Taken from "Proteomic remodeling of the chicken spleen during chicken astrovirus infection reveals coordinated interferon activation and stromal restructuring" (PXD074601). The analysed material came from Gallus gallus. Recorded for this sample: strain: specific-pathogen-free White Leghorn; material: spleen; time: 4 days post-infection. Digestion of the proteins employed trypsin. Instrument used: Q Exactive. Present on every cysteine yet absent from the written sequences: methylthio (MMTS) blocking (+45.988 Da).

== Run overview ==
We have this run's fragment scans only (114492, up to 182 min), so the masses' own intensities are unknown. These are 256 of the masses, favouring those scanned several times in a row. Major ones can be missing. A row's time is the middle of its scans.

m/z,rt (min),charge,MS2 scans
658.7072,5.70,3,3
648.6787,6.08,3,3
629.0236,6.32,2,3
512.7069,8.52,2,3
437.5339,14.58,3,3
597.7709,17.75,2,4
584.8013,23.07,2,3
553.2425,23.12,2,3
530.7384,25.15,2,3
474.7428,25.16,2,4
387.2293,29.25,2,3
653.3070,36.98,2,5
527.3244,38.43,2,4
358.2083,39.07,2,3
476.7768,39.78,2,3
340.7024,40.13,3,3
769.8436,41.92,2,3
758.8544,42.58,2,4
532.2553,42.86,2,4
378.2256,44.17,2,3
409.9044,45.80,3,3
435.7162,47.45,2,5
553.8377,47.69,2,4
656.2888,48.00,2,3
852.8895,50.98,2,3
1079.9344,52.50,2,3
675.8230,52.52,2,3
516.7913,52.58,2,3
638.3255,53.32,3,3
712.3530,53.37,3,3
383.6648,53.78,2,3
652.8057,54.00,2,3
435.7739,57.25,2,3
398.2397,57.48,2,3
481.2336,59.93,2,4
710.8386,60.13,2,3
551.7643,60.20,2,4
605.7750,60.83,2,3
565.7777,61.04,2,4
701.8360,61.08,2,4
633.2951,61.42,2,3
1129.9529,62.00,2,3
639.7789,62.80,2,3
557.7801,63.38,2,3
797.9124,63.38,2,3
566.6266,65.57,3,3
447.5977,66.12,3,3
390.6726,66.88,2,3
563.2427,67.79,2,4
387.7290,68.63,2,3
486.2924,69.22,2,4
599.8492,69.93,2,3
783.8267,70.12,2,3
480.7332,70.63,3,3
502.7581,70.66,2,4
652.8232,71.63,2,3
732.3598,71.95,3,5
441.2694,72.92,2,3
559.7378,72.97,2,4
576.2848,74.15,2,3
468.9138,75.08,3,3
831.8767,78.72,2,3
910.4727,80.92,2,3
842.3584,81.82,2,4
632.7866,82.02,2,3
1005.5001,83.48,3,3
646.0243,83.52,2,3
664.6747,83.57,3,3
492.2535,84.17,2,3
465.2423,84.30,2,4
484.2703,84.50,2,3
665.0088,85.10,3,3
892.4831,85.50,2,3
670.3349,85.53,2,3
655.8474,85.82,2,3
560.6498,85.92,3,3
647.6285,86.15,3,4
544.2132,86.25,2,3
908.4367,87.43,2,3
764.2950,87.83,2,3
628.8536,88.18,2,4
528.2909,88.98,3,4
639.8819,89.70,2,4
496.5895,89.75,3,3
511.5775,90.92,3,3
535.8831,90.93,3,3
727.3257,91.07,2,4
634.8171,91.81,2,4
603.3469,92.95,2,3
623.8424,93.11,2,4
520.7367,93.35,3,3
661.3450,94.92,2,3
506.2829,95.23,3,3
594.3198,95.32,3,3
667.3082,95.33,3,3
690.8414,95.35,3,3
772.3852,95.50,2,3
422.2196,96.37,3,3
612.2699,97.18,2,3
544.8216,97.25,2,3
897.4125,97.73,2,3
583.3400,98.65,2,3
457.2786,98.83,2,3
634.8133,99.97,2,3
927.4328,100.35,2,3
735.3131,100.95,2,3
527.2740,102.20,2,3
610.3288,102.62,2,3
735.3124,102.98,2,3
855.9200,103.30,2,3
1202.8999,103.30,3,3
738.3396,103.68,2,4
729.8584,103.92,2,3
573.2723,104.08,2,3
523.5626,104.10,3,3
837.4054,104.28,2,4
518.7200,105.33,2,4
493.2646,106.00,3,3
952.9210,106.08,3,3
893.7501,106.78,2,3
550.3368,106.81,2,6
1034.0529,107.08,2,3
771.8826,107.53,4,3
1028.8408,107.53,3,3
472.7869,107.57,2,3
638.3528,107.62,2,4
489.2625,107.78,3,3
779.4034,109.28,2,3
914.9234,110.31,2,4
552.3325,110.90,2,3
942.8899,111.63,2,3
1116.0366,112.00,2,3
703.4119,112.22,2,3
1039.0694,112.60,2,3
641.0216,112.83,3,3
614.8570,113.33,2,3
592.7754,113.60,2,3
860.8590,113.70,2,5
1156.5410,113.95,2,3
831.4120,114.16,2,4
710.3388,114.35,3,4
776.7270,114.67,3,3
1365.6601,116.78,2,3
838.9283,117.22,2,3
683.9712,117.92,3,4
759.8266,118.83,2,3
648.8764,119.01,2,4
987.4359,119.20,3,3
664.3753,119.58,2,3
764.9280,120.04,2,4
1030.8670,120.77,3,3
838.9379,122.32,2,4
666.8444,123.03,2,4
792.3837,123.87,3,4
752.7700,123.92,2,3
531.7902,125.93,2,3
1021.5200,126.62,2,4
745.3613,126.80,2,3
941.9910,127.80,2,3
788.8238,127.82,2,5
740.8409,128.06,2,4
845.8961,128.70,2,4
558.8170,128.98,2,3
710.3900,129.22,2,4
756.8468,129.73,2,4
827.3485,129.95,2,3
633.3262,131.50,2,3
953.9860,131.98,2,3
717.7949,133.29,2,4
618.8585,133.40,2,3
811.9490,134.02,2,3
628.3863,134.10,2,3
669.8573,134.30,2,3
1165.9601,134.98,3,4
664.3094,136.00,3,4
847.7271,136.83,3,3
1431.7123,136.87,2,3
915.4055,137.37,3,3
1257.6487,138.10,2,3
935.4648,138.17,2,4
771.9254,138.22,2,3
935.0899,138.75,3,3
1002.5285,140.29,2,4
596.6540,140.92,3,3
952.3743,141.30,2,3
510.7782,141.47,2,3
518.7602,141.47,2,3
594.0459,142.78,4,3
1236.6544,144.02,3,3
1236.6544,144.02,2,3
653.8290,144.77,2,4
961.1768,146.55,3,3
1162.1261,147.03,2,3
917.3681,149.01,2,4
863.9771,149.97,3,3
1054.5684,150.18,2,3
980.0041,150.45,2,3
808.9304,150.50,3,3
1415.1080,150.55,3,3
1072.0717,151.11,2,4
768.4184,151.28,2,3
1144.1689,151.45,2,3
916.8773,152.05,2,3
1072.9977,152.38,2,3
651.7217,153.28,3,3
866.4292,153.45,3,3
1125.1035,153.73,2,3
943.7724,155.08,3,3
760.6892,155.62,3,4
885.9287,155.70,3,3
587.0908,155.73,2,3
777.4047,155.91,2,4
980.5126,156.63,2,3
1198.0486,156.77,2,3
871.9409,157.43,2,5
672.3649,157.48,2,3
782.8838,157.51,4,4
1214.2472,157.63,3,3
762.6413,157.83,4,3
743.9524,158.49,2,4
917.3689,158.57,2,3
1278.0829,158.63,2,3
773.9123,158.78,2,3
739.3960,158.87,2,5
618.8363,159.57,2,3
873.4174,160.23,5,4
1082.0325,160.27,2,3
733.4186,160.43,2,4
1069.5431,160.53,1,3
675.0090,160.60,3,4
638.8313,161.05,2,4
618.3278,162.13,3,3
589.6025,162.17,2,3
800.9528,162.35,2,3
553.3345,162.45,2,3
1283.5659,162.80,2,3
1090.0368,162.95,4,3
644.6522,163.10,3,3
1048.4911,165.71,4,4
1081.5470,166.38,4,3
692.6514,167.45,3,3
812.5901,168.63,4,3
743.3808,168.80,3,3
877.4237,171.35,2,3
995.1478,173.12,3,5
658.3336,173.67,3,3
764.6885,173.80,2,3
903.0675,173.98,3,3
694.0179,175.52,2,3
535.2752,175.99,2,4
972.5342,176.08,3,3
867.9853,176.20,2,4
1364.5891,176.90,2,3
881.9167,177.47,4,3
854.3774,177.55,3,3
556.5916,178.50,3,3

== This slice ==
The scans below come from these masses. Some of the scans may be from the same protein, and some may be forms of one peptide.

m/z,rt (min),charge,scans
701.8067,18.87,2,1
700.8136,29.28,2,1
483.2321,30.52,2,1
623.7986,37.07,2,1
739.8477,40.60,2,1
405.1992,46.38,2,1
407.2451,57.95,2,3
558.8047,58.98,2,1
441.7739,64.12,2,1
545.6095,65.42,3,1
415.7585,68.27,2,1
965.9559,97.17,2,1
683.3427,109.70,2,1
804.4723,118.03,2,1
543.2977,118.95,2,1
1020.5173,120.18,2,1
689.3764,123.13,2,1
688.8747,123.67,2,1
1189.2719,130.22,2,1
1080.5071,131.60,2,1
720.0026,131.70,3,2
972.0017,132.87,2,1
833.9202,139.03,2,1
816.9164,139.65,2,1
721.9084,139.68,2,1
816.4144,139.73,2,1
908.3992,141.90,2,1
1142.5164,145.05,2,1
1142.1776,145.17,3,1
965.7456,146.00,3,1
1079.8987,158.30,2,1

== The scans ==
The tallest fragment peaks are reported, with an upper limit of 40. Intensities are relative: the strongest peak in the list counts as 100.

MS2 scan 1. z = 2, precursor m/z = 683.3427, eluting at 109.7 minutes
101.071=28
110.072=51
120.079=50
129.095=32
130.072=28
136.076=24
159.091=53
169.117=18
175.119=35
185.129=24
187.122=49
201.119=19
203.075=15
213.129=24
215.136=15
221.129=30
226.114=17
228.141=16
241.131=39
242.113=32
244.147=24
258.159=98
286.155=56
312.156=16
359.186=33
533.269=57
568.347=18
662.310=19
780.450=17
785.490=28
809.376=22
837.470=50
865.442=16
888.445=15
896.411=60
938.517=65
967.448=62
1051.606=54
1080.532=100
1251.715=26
Top hit: WVLASFEPSSSR
Estimated probability: 99%
Ion assignments:
120.079,immonium F
159.091,immonium W
175.119,y1
185.129,internal-LA
258.159,a2
286.155,b2
533.269,y5
662.310,y6
809.376,y7
896.411,y8
967.448,y9
1080.532,y10

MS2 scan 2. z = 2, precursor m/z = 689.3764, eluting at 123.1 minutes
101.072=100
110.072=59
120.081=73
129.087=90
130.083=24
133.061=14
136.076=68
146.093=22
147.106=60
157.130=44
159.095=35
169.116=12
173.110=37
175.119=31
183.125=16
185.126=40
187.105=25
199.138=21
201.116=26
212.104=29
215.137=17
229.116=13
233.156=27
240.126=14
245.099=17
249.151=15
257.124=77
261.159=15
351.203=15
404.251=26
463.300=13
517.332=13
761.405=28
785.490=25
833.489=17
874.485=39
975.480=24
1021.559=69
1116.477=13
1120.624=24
Top hit: AGQVFLDELGSLK at M+1
Estimated probability: 99%
Ion assignments:
101.072,a2
120.081,immonium F
257.124,b3
404.251,y4
517.332,y5
761.405,y7
874.485,y8
1021.559,y9
1120.624,y10

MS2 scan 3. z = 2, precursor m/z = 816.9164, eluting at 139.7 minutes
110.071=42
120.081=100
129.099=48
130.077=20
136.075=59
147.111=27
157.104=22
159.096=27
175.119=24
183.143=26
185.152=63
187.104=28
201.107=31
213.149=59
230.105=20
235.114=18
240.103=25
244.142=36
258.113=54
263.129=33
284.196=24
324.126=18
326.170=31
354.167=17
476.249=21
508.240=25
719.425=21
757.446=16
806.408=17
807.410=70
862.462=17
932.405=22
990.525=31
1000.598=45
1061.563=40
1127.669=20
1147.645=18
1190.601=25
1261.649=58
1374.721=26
Top hit: QEIAEAQQLIAICR at M+1
Estimated probability: 99%
Ion assignments:
175.119,y1
258.113,b2
354.167,b3-NH3
508.240,y4
807.410,p-H2O 2+
862.462,y7
990.525,y8
1061.563,y9
1190.601,y10
1261.649,y11
1374.721,y12

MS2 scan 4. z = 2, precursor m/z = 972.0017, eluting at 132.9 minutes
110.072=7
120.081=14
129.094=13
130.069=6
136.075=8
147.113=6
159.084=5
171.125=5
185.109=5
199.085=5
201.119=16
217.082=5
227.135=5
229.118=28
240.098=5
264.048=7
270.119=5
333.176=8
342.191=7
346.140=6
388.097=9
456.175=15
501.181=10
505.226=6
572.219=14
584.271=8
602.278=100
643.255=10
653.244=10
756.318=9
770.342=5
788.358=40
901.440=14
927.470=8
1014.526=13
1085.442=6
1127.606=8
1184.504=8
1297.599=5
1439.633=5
Top hit: VELSEQQLLLWPGDADK at M+2
Estimated probability: 98%
Ion assignments:
147.113,y1
217.082,internal-SE
229.118,b2
333.176,y3
456.175,internal-PGDAD
505.226,y5
584.271,y6-H2O
602.278,y6
770.342,y7-H2O
788.358,y7
901.440,y8
927.470,b8
1014.526,y9
1127.606,y10

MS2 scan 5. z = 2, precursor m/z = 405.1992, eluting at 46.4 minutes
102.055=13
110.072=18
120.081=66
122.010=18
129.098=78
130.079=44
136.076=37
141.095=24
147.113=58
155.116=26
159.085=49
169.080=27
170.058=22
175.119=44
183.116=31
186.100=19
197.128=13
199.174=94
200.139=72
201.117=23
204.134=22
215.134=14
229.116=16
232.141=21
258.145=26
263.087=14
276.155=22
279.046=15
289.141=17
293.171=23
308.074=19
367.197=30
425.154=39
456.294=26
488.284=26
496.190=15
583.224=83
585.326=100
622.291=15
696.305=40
Top hit: ILSACEK
Estimated probability: 99%
Ion assignments:
102.055,immonium E
147.113,y1
258.145,y2-H2O
276.155,y2
308.074,internal-SAC
425.154,y3
496.190,y4
583.224,y5
696.305,y6

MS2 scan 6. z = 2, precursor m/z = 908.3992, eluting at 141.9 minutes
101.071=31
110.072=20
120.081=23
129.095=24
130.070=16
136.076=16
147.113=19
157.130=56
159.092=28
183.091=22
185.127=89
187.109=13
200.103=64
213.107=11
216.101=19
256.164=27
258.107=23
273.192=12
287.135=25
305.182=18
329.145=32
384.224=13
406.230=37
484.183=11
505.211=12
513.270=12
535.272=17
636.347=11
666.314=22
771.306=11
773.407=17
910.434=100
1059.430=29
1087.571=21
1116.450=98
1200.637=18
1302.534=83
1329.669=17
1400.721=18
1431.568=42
Top hit: ALAQEWGCPFMETSAK at M+1
Estimated probability: 99%
Ion assignments:
101.071,immonium Q
120.081,immonium F
147.113,y1
159.092,immonium W
185.127,b2
200.103,internal-AQ
256.164,b3
258.107,internal-QE
305.182,y3
329.145,internal-AQE
384.224,b4
406.230,y4
505.211,internal-PFME
513.270,b5
535.272,y5
666.314,y6
910.434,y8
1059.430,y9
1116.450,y10
1302.534,y11
1431.568,y12

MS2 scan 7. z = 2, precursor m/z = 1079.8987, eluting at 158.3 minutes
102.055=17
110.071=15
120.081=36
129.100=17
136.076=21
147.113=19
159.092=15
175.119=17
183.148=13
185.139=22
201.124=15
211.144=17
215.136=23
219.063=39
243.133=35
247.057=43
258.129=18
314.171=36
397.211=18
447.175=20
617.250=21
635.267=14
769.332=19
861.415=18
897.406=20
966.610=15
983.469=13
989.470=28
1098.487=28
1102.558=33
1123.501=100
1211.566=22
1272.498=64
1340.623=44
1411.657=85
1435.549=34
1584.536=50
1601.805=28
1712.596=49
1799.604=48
Top hit: CPLSGACYCPEFQGQICR
Estimated probability: 90%
Ion assignments:
102.055,immonium E
120.081,immonium F
136.076,immonium Y
175.119,y1
183.148,internal-PL-CO
201.124,internal-LS
211.144,internal-PL
219.063,a2
247.057,b2
447.175,b4
897.406,y7
1123.501,y9
1272.498,y10
1435.549,y11
Further peaks fit a co-eluting peptide: TAFDEAIAELDTLNEESYK/2 at m/z 1080.01, with y1 147.113, y3 397.211, b6 635.267, y6 769.332, y8 983.469, y9 1098.487, y11 1340.623, y12 1411.657

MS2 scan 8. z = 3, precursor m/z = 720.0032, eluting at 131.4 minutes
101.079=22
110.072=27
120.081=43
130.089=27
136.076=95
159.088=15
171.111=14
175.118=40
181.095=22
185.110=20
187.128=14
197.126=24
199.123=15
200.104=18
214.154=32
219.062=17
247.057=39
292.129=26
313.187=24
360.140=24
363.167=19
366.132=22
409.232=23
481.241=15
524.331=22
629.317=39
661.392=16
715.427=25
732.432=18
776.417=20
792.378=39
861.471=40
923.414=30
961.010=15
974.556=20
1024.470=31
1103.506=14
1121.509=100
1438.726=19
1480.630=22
Top hit: TTYQALPCLPTMYGYPHR
Estimated probability: 90%
Ion assignments:
110.072,immonium H
136.076,immonium Y
175.118,y1
200.104,internal-QA
219.062,internal-PC-CO
247.057,internal-PC
292.129,internal-YQ
313.187,internal-QAL
360.140,internal-LPC
363.167,internal-YQA
409.232,y3
629.317,y5
792.378,y6
923.414,y7
1024.470,y8
1103.506,y9-H2O
1121.509,y9
1480.630,y12

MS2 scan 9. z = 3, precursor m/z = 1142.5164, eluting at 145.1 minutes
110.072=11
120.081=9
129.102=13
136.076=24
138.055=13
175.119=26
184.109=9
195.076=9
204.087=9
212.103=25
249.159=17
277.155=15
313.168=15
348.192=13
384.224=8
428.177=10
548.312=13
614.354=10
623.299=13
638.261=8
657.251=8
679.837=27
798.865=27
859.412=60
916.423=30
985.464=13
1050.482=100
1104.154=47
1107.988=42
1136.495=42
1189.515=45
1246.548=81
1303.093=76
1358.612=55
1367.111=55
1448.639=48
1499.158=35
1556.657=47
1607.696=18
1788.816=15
Top hit: NPTDTYQLNYDMHNPFDICAASYRPIYR at M+1
Estimated probability: 99%
Ion assignments:
110.072,immonium H
120.081,immonium F
136.076,immonium Y
175.119,y1
184.109,a2
195.076,b2-NH3
212.103,b2
249.159,internal-IY-CO
277.155,internal-IY
428.177,b4
548.312,y4
623.299,y10 2+
679.837,y11 2+
859.412,y14 2+
916.423,y15 2+
1050.482,y17 2+
1104.154,y27 3+
1107.988,y18 2+
1136.495,p-NH3 3+
1189.515,y19 2+
1246.548,y20 2+
1303.093,y21 2+
1358.612,y22-NH3 2+
1367.111,y22 2+
1448.639,y23 2+
1499.158,y24 2+

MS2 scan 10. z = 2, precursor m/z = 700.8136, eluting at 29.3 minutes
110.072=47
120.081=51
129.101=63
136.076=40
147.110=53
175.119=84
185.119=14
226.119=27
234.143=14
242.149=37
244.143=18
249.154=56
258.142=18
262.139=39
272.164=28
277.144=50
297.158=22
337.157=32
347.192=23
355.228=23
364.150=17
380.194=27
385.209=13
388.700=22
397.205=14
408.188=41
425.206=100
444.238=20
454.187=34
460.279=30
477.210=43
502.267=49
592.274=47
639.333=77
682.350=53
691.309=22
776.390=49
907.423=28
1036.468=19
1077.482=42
Top hit: TDFEMHHNVNR at M+1
Estimated probability: 99%
Ion assignments:
110.072,immonium H
120.081,immonium F
175.119,y1
364.150,b3
388.700,y6 2+
502.267,y4
592.274,y9 2+
639.333,y5
691.309,p-H2O 2+
776.390,y6
907.423,y7
1036.468,y8

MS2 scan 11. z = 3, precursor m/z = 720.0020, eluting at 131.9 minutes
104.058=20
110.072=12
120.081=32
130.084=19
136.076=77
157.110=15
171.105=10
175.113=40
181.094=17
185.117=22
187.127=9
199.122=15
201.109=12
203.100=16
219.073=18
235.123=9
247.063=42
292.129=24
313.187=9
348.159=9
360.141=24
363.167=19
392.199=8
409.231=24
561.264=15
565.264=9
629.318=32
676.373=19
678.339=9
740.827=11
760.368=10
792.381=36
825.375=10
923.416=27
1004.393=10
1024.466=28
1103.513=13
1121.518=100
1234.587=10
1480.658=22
The same precursor as scan 8. Shared peaks include that scan's y3, y5, y6, y7, y8, y9 and y12.
Top hit: TTYQALPCLPTMYGYPHR
Estimated probability: 99%
Ion assignments:
110.072,immonium H
136.076,immonium Y
203.100,b2
292.129,internal-YQ
313.187,internal-QAL
348.159,b3-H2O
360.141,internal-LPC
363.167,internal-YQA
392.199,y3-NH3
409.231,y3
561.264,y9 2+
565.264,b5
629.318,y5
678.339,b6
740.827,y12 2+
792.381,y6
923.416,y7
1024.466,y8
1103.513,y9-H2O
1121.518,y9
1234.587,y10
1480.658,y12

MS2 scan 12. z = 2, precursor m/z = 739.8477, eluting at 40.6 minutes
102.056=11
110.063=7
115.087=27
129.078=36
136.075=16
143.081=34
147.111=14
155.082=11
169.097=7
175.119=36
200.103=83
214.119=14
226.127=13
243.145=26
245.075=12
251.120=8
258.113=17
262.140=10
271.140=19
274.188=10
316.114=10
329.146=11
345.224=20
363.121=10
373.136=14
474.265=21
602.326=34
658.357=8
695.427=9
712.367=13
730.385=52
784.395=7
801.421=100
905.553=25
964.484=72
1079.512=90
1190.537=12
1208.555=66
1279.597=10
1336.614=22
Top hit: AAGAEDYAQQEAVR
Estimated probability: 99%
Ion assignments:
102.056,immonium E
115.087,a2
136.075,immonium Y
143.081,b2
175.119,y1
200.103,b3
243.145,a4
245.075,internal-ED
271.140,b4
274.188,y2
316.114,internal-AED
329.146,internal-QEA
345.224,y3
373.136,internal-GAED
474.265,y4
602.326,y5
712.367,y6-H2O
730.385,y6
784.395,y7-NH3
801.421,y7
964.484,y8
1079.512,y9
1190.537,y10-H2O
1208.555,y10
1279.597,y11
1336.614,y12

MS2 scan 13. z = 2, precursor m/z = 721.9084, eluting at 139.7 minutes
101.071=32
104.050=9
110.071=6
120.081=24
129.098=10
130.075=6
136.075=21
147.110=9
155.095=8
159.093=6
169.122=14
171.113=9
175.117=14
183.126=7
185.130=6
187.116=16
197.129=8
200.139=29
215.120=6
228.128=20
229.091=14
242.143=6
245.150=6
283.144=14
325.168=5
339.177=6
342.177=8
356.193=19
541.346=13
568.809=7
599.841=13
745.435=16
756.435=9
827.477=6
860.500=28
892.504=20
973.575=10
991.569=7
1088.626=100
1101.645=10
Top hit: NNLQLPLQFLSR
Estimated probability: 90%
Ion assignments:
101.071,immonium Q
120.081,immonium F
175.117,y1
229.091,b2
342.177,b3
356.193,internal-NLQ
745.435,y6-H2O
860.500,y7
973.575,y8
1101.645,y9

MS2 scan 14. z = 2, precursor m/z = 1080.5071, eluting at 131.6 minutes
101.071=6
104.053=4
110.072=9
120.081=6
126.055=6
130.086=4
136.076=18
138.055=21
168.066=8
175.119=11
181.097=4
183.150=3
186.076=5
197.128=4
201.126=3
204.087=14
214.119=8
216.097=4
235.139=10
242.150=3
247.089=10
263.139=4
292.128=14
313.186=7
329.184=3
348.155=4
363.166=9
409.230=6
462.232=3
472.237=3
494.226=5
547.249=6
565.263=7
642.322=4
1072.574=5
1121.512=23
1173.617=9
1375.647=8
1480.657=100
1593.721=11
Top hit: TTYQALPCLPTMYGYPHR at M+2
Estimated probability: 90%
Ion assignments:
101.071,immonium Q
104.053,immonium M
110.072,immonium H
136.076,immonium Y
175.119,y1
292.128,internal-YQ
313.186,internal-QAL
348.155,b3-H2O
363.166,internal-YQA
409.230,y3
494.226,b4
547.249,b5-H2O
565.263,b5
1480.657,y12

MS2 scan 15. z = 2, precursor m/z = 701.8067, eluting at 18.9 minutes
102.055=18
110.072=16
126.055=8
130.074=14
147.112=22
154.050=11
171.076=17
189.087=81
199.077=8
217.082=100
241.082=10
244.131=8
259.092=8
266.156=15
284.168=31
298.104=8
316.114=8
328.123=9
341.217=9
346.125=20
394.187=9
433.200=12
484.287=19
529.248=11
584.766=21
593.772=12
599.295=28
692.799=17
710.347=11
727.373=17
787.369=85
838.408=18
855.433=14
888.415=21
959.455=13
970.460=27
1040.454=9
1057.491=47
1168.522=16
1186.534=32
Top hit: SEESDQQDSLHK
Estimated probability: 99%
Ion assignments:
102.055,immonium E
110.072,immonium H
147.112,y1
189.087,a2
217.082,b2
241.082,internal-EE-H2O
259.092,internal-EE
284.168,y2
346.125,b3
484.287,y4
529.248,y9 2+
584.766,y10-H2O 2+
593.772,y10 2+
692.799,p-H2O 2+
710.347,y6-NH3
727.373,y6
838.408,y7-NH3
855.433,y7
970.460,y8
1057.491,y9
1168.522,y10-H2O
1186.534,y10
Further peaks fit a co-eluting peptide: EGEEATPQEGGGSR/2 at m/z 702.30, with b3 316.114, y8 787.369, y9 888.415, y10 959.455

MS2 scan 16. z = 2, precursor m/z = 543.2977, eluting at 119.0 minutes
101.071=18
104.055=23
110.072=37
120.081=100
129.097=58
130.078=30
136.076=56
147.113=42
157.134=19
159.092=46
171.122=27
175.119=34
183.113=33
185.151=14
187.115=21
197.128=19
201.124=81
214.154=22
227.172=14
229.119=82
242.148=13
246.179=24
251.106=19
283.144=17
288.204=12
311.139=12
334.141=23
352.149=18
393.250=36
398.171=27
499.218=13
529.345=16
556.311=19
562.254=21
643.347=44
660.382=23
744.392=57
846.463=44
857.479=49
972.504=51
Top hit: IDLTSYFVK
Estimated probability: 99%
Ion assignments:
120.081,immonium F
136.076,immonium Y
147.113,y1
201.124,a2
229.119,b2
246.179,y2
283.144,internal-YF-CO
311.139,internal-YF
334.141,internal-TSY-H2O
352.149,internal-TSY
393.250,y3
398.171,internal-SYF
499.218,internal-TSYF
556.311,y4
643.347,y5
744.392,y6
857.479,y7
972.504,y8

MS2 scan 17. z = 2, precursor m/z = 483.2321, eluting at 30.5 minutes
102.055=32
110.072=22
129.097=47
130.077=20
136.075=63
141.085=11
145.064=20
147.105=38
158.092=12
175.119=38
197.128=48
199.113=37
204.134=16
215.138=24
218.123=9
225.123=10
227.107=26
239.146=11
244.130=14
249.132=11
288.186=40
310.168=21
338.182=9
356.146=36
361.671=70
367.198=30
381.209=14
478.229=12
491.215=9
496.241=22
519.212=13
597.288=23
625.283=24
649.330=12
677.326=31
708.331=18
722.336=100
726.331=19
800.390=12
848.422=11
Top hit: SGVPEEYGK
Estimated probability: 90%
Ion assignments:
102.055,immonium E
136.075,immonium Y
204.134,y2
244.130,b3
356.146,internal-PEE
361.671,y6 2+
367.198,y3
478.229,y4-H2O
496.241,y4
519.212,internal-PEEY
625.283,y5
722.336,y6

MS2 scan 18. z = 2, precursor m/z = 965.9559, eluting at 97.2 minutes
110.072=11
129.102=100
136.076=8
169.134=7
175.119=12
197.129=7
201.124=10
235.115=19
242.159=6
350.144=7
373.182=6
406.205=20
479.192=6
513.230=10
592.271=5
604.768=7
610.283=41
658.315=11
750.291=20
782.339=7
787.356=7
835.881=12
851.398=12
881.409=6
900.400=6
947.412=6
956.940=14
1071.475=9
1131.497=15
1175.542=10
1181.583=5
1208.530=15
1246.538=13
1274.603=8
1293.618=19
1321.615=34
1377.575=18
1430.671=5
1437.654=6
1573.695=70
Top hit: DLKPVMDSYVFNDGSSR at M+1
Estimated probability: 99%
Ion assignments:
136.076,immonium Y
175.119,y1
201.124,a2
406.205,y4
782.339,y7
787.356,y14 2+
851.398,y15 2+
881.409,y8
956.940,p-NH3 2+
1131.497,y10
1246.538,y11
1377.575,y12
1573.695,y14

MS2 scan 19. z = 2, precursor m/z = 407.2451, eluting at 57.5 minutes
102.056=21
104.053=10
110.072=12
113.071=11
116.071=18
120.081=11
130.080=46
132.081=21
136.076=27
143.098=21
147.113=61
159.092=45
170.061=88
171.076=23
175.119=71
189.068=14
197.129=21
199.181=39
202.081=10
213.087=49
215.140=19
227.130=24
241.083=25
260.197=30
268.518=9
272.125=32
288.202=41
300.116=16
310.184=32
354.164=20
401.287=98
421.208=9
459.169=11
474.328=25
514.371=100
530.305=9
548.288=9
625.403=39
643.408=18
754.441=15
Top hit: PVSELIR
Estimated probability: 45%
Also possible: [Gln->pyro-Glu]-QTLSLLR, probability 15%
Ion assignments, taking the likeliest candidate:
102.056,immonium E
175.119,y1
197.129,b2
288.202,y2
401.287,y3

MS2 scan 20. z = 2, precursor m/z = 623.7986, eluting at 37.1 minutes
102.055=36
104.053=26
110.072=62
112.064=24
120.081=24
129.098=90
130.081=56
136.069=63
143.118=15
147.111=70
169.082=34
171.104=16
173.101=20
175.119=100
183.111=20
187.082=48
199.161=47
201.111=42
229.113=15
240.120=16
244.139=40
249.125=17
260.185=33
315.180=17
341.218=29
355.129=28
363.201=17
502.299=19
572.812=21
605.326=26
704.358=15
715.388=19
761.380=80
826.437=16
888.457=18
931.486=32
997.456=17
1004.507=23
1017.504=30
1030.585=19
Top hit: EGEGLGSDGQGIK
Estimated probability: 90%
Ion assignments:
102.055,a1
147.111,y1
355.129,b4-H2O
502.299,y5
704.358,y7
761.380,y8
931.486,y10

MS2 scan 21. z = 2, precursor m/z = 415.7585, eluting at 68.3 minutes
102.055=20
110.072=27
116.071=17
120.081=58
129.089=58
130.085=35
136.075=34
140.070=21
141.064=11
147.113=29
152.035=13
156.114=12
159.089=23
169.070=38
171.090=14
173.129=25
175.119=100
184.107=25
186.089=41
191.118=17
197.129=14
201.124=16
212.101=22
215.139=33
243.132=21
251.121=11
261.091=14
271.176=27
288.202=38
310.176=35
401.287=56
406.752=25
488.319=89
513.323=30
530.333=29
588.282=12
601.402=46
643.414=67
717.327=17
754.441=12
Top hit: QTLSLLR
Estimated probability: 99%
Ion assignments:
175.119,y1
212.101,b2-H2O
271.176,y2-NH3
288.202,y2
401.287,y3
406.752,p-H2O 2+
488.319,y4
601.402,y5

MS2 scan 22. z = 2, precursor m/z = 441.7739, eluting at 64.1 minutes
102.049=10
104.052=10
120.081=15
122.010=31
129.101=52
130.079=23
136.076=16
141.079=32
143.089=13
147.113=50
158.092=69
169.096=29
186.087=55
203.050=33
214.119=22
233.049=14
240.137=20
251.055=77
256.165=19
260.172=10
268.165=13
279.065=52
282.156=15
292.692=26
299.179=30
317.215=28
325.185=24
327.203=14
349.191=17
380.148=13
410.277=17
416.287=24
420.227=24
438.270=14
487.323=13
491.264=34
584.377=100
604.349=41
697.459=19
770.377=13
Top hit: NALPAVGLK
Estimated probability: 99%
Ion assignments:
129.101,y1-H2O
147.113,y1
158.092,a2
186.087,b2
268.165,internal-PAV
292.692,y6 2+
317.215,y3
325.185,internal-PAVG
416.287,y4
438.270,internal-PAVGL
487.323,y5
584.377,y6
697.459,y7
Further peaks fit a co-eluting peptide: CELAAAMK/2 at m/z 441.70, with y3 349.191, y4 420.227, y5 491.264, y6 604.349

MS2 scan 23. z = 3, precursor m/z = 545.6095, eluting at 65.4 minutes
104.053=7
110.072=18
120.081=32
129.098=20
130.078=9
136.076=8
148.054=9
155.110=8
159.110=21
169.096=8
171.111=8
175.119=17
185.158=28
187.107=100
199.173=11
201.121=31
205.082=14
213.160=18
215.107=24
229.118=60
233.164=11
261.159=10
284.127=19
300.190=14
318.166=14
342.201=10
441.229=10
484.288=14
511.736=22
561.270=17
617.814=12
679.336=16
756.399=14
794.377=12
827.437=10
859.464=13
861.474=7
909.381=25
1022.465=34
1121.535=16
Top hit: DVSVIVLDDTHHER
Estimated probability: 99%
Ion assignments:
110.072,immonium H
175.119,y1
187.107,a2
213.160,internal-VI
229.118,internal-LD
284.127,b3-H2O
300.190,internal-SVI
511.736,y8 2+
561.270,y9 2+
617.814,y10 2+
679.336,y5
909.381,y7
1022.465,y8
1121.535,y9

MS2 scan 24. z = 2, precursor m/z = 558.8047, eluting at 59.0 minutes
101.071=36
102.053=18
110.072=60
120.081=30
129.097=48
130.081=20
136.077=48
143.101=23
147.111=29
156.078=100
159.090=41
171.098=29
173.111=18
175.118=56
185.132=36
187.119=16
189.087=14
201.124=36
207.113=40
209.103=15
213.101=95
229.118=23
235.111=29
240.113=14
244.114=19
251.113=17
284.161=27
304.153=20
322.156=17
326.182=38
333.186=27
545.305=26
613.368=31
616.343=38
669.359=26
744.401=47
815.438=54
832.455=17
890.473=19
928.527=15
Top hit: STLAQAIQER
Estimated probability: 99%
Ion assignments:
101.071,immonium Q
175.118,y1
189.087,b2
284.161,b3-H2O
545.305,y4
616.343,y5
744.401,y6
815.438,y7
928.527,y8

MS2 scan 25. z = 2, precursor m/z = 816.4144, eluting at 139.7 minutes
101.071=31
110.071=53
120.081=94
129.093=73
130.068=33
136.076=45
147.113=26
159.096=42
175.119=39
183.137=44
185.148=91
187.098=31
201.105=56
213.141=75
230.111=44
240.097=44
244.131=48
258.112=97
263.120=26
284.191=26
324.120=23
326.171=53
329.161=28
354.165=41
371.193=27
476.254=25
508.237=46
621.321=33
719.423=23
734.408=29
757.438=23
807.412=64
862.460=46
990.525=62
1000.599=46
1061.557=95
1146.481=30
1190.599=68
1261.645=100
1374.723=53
Top hit: QEIAEAQQLIAICR
Estimated probability: 99%
Ion assignments:
101.071,a1
175.119,y1
230.111,a2
240.097,b2-H2O
258.112,b2
324.120,y2
354.165,b3-NH3
371.193,b3
508.237,y4
621.321,y5
734.408,y6
807.412,p-H2O 2+
862.460,y7
990.525,y8
1061.557,y9
1190.599,y10
1261.645,y11
1374.723,y12

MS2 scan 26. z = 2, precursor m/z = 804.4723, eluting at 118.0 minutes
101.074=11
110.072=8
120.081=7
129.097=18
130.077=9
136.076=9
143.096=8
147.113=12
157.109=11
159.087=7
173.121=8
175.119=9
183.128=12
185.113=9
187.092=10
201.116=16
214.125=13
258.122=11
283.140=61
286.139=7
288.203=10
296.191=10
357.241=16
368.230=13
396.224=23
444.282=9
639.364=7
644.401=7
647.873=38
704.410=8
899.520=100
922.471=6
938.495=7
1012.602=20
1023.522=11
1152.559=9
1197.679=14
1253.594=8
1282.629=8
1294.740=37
Top hit: ISLPGQLPSASLSPLK
Estimated probability: 99%
Ion assignments:
147.113,y1
283.140,internal-PGQ
296.191,b3-H2O
396.224,internal-LPGQ
444.282,y4
639.364,y13-NH3 2+
644.401,y6
647.873,y13 2+
704.410,y14 2+
899.520,y9
1012.602,y10
1197.679,y12
1294.740,y13

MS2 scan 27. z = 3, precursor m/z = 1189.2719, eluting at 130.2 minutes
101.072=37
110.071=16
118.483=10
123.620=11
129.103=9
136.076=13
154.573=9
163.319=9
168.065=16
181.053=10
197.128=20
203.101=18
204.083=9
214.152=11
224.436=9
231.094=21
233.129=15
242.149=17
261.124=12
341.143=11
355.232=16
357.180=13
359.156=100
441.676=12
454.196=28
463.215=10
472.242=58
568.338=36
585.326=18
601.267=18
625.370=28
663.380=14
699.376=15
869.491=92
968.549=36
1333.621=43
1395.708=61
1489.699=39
Top hit: TEQLIIQAPNSHPDIYSPYPSGADVPFGPPLNK at M+3
Estimated probability: 85%
Ion assignments:
101.072,immonium Q
110.071,immonium H
129.103,y1-H2O
136.076,immonium Y
197.128,internal-VP
203.101,a2
231.094,b2
233.129,internal-PY-CO
242.149,internal-QL
261.124,internal-PY
341.143,b3-H2O
355.232,internal-QLI
359.156,b3
472.242,b4
568.338,y5
585.326,b5
625.370,y6
869.491,y8
968.549,y9
1395.708,y14
1489.699,b28-NH3 2+

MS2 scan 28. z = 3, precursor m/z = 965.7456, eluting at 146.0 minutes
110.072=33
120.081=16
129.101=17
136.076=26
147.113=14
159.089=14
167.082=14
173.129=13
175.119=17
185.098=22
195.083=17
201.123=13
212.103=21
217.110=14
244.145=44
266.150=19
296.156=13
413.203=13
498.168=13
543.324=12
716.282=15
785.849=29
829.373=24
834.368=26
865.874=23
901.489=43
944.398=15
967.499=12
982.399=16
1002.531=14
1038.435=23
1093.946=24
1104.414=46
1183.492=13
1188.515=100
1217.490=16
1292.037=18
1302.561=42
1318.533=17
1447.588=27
Top hit: NPTDTYQLNYDMHNPFDICAASYR
Estimated probability: 90%
Ion assignments:
110.072,immonium H
120.081,immonium F
136.076,immonium Y
175.119,y1
212.103,b2
716.282,y6
829.373,y7
944.398,y8
1038.435,y17 2+
1093.946,y18-NH3 2+
1188.515,y10
1292.037,y21 2+
1302.561,y11

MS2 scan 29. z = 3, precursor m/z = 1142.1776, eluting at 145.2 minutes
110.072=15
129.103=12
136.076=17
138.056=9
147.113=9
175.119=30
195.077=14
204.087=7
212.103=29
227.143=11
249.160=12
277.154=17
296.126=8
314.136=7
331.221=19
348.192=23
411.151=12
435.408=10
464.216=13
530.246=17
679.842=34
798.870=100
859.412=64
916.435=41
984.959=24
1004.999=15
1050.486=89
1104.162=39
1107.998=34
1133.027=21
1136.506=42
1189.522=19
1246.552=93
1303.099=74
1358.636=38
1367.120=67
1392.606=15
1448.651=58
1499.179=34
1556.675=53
Compared with scan 28, this peptide measures about 529.30 Da heavier. The peaks in common include scan 28's b2 and y1. Moved by the same mass, divided by the ion's charge: scan 28's y17 2+ to 1303.099 (y21 2+ here), y21 2+ to 1556.675 (y25 2+ here).
Top hit: NPTDTYQLNYDMHNPFDICAASYRPIYR
Estimated probability: 99%
Ion assignments:
110.072,immonium H
136.076,immonium Y
175.119,y1
195.077,b2-NH3
212.103,b2
249.160,internal-IY-CO
277.154,internal-IY
296.126,b3-NH3
314.136,internal-PTD
411.151,b4-NH3
679.842,y11 2+
859.412,y14 2+
916.435,y15 2+
984.959,y16 2+
1050.486,y17 2+
1104.162,y27 3+
1107.998,y18 2+
1136.506,p-NH3 3+
1189.522,y19 2+
1246.552,y20 2+
1303.099,y21 2+
1367.120,y22 2+
1448.651,y23 2+
1499.179,y24 2+
1556.675,y25 2+

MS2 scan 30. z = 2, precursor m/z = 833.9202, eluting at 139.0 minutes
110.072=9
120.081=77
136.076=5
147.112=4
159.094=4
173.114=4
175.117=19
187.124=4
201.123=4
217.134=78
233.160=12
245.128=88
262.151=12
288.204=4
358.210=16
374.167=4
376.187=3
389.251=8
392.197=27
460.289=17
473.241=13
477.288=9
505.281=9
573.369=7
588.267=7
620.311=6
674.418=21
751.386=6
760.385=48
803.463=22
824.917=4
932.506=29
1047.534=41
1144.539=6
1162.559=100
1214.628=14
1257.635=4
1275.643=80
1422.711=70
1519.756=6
Top hit: FPFLDDEETIATLR
Estimated probability: 99%
Ion assignments:
120.081,immonium F
175.117,y1
217.134,a2
245.128,b2
288.204,y2
358.210,internal-PFL
376.187,internal-FLD
389.251,y3
392.197,b3
460.289,y4
473.241,internal-PFLD
477.288,a4
505.281,b4
573.369,y5
588.267,internal-PFLDD
620.311,b5
674.418,y6
751.386,y13-H2O 2+
760.385,y13 2+
803.463,y7
824.917,p-H2O 2+
932.506,y8
1047.534,y9
1144.539,y10-H2O
1162.559,y10
1257.635,y11-H2O
1275.643,y11
1422.711,y12
1519.756,y13

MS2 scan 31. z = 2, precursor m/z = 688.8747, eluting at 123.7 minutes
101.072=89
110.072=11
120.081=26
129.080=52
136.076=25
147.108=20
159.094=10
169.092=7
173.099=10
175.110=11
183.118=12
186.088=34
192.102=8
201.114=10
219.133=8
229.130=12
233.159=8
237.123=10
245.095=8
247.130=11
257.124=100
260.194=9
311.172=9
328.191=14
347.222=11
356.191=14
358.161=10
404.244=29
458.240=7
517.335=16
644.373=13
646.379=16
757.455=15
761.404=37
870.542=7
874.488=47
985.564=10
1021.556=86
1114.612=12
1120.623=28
Top hit: AGQVFLDELGSLK
Estimated probability: 99%
Ion assignments:
101.072,a2
120.081,immonium F
186.088,internal-GQ
229.130,a3
257.124,b3
260.194,y2
356.191,b4
358.161,internal-LDE
517.335,y5
646.379,y6
761.404,y7
874.488,y8
1021.556,y9
1120.623,y10

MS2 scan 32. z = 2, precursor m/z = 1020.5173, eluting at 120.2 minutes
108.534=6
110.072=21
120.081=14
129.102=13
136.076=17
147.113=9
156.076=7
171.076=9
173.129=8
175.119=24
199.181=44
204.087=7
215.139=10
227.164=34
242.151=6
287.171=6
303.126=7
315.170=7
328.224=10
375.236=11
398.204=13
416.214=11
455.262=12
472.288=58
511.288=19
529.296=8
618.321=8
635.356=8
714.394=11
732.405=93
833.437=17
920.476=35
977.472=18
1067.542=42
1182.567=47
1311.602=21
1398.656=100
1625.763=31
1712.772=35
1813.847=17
Top hit: LLTSGGLSEDFSTPYPSLR
Estimated probability: 99%
Ion assignments:
120.081,immonium F
136.076,immonium Y
175.119,y1
199.181,a2
215.139,internal-LT
303.126,internal-TSGG
328.224,b3
375.236,y3
455.262,y4-NH3
472.288,y4
511.288,b6-H2O
529.296,b6
618.321,y5-NH3
635.356,y5
714.394,y6-H2O
732.405,y6
833.437,y7
920.476,y8
1067.542,y9
1182.567,y10
1311.602,y11
1398.656,y12
1625.763,y15
1813.847,y17

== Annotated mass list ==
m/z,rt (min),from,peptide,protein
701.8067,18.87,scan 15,SEESDQQDSLHK,EIF2B2
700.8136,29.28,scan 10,TDFEMHHNVNR at M+1,DOCKER domain-containing protein (A0A8V0ZWD6)
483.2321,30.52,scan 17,SGVPEEYGK,CNP
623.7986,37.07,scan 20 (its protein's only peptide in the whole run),EGEGLGSDGQGIK,SUGP1 (rests on one peptide)
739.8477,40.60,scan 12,AAGAEDYAQQEAVR,CNP
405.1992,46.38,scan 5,ILSACEK,COPA
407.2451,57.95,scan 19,PVSELIR (only a guess),-
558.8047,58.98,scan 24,STLAQAIQER,CNP
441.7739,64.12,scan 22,NALPAVGLK,COPA
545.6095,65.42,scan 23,DVSVIVLDDTHHER,CNP
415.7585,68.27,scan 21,QTLSLLR,EIF2B2
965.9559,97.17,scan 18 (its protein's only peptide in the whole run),DLKPVMDSYVFNDGSSR at M+1,UEVLD (rests on one peptide)
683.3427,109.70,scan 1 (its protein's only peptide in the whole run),WVLASFEPSSSR,CA9 (rests on one peptide)
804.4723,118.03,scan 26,ISLPGQLPSASLSPLK,GORASP2
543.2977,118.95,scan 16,IDLTSYFVK,CNP
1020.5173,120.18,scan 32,LLTSGGLSEDFSTPYPSLR,EIF2B2
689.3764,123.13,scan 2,AGQVFLDELGSLK at M+1,CNP
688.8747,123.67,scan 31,AGQVFLDELGSLK,CNP
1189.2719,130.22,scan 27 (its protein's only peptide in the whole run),TEQLIIQAPNSHPDIYSPYPSGADVPFGPPLNK at M+3,NPC1 (rests on one peptide)
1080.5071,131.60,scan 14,TTYQALPCLPTMYGYPHR at M+2,COPA
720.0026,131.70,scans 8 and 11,TTYQALPCLPTMYGYPHR,COPA
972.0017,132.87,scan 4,VELSEQQLLLWPGDADK at M+2,CNP
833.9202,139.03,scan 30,FPFLDDEETIATLR,CNP
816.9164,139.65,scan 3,QEIAEAQQLIAICR at M+1,COPA
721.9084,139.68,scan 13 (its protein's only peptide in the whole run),NNLQLPLQFLSR,NPC1 (rests on one peptide)
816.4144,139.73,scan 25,QEIAEAQQLIAICR,COPA
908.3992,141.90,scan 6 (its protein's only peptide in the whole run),ALAQEWGCPFMETSAK at M+1,small monomeric GTPase (Q5ZLJ5) (rests on one peptide)
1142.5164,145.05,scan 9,NPTDTYQLNYDMHNPFDICAASYRPIYR at M+1,COPA
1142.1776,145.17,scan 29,NPTDTYQLNYDMHNPFDICAASYRPIYR,COPA
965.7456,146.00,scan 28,NPTDTYQLNYDMHNPFDICAASYR,COPA
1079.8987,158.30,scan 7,CPLSGACYCPEFQGQICR,COPA

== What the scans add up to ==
- Scans 2, 4, 12, 16, 17, 23, 24, 30 and 31: 8 peptides of 2',3'-cyclic-nucleotide 3'-phosphodiesterase (CNP, A0A8V0ZSX0). These scans cover residues 143-156, 173-182, 203-211, 223-236, 313-325, 343-351, 369-382 and 407-423 of its 529 residues.
- Scans 3, 5, 7, 8, 9, 11, 14, 22, 25, 28 and 29: 7 peptides of Coatomer subunit alpha (COPA, H9L3L2). These scans cover residues 968-985, 994-1002, 1045-1058, 1144-1178 and 1185-1202 of its 1224 residues.
- Scans 13 and 27: 2 peptides of NPC intracellular cholesterol transporter 1 (NPC1, A0A8V0XI63). These scans cover residues 93-104 and 414-446 of its 1286 residues.
- Scans 15, 21 and 32: 3 peptides of Translation initiation factor eIF2B subunit beta (EIF2B2, A0A8V0XRM9). These scans cover residues 37-43 and 100-130 of its 351 residues.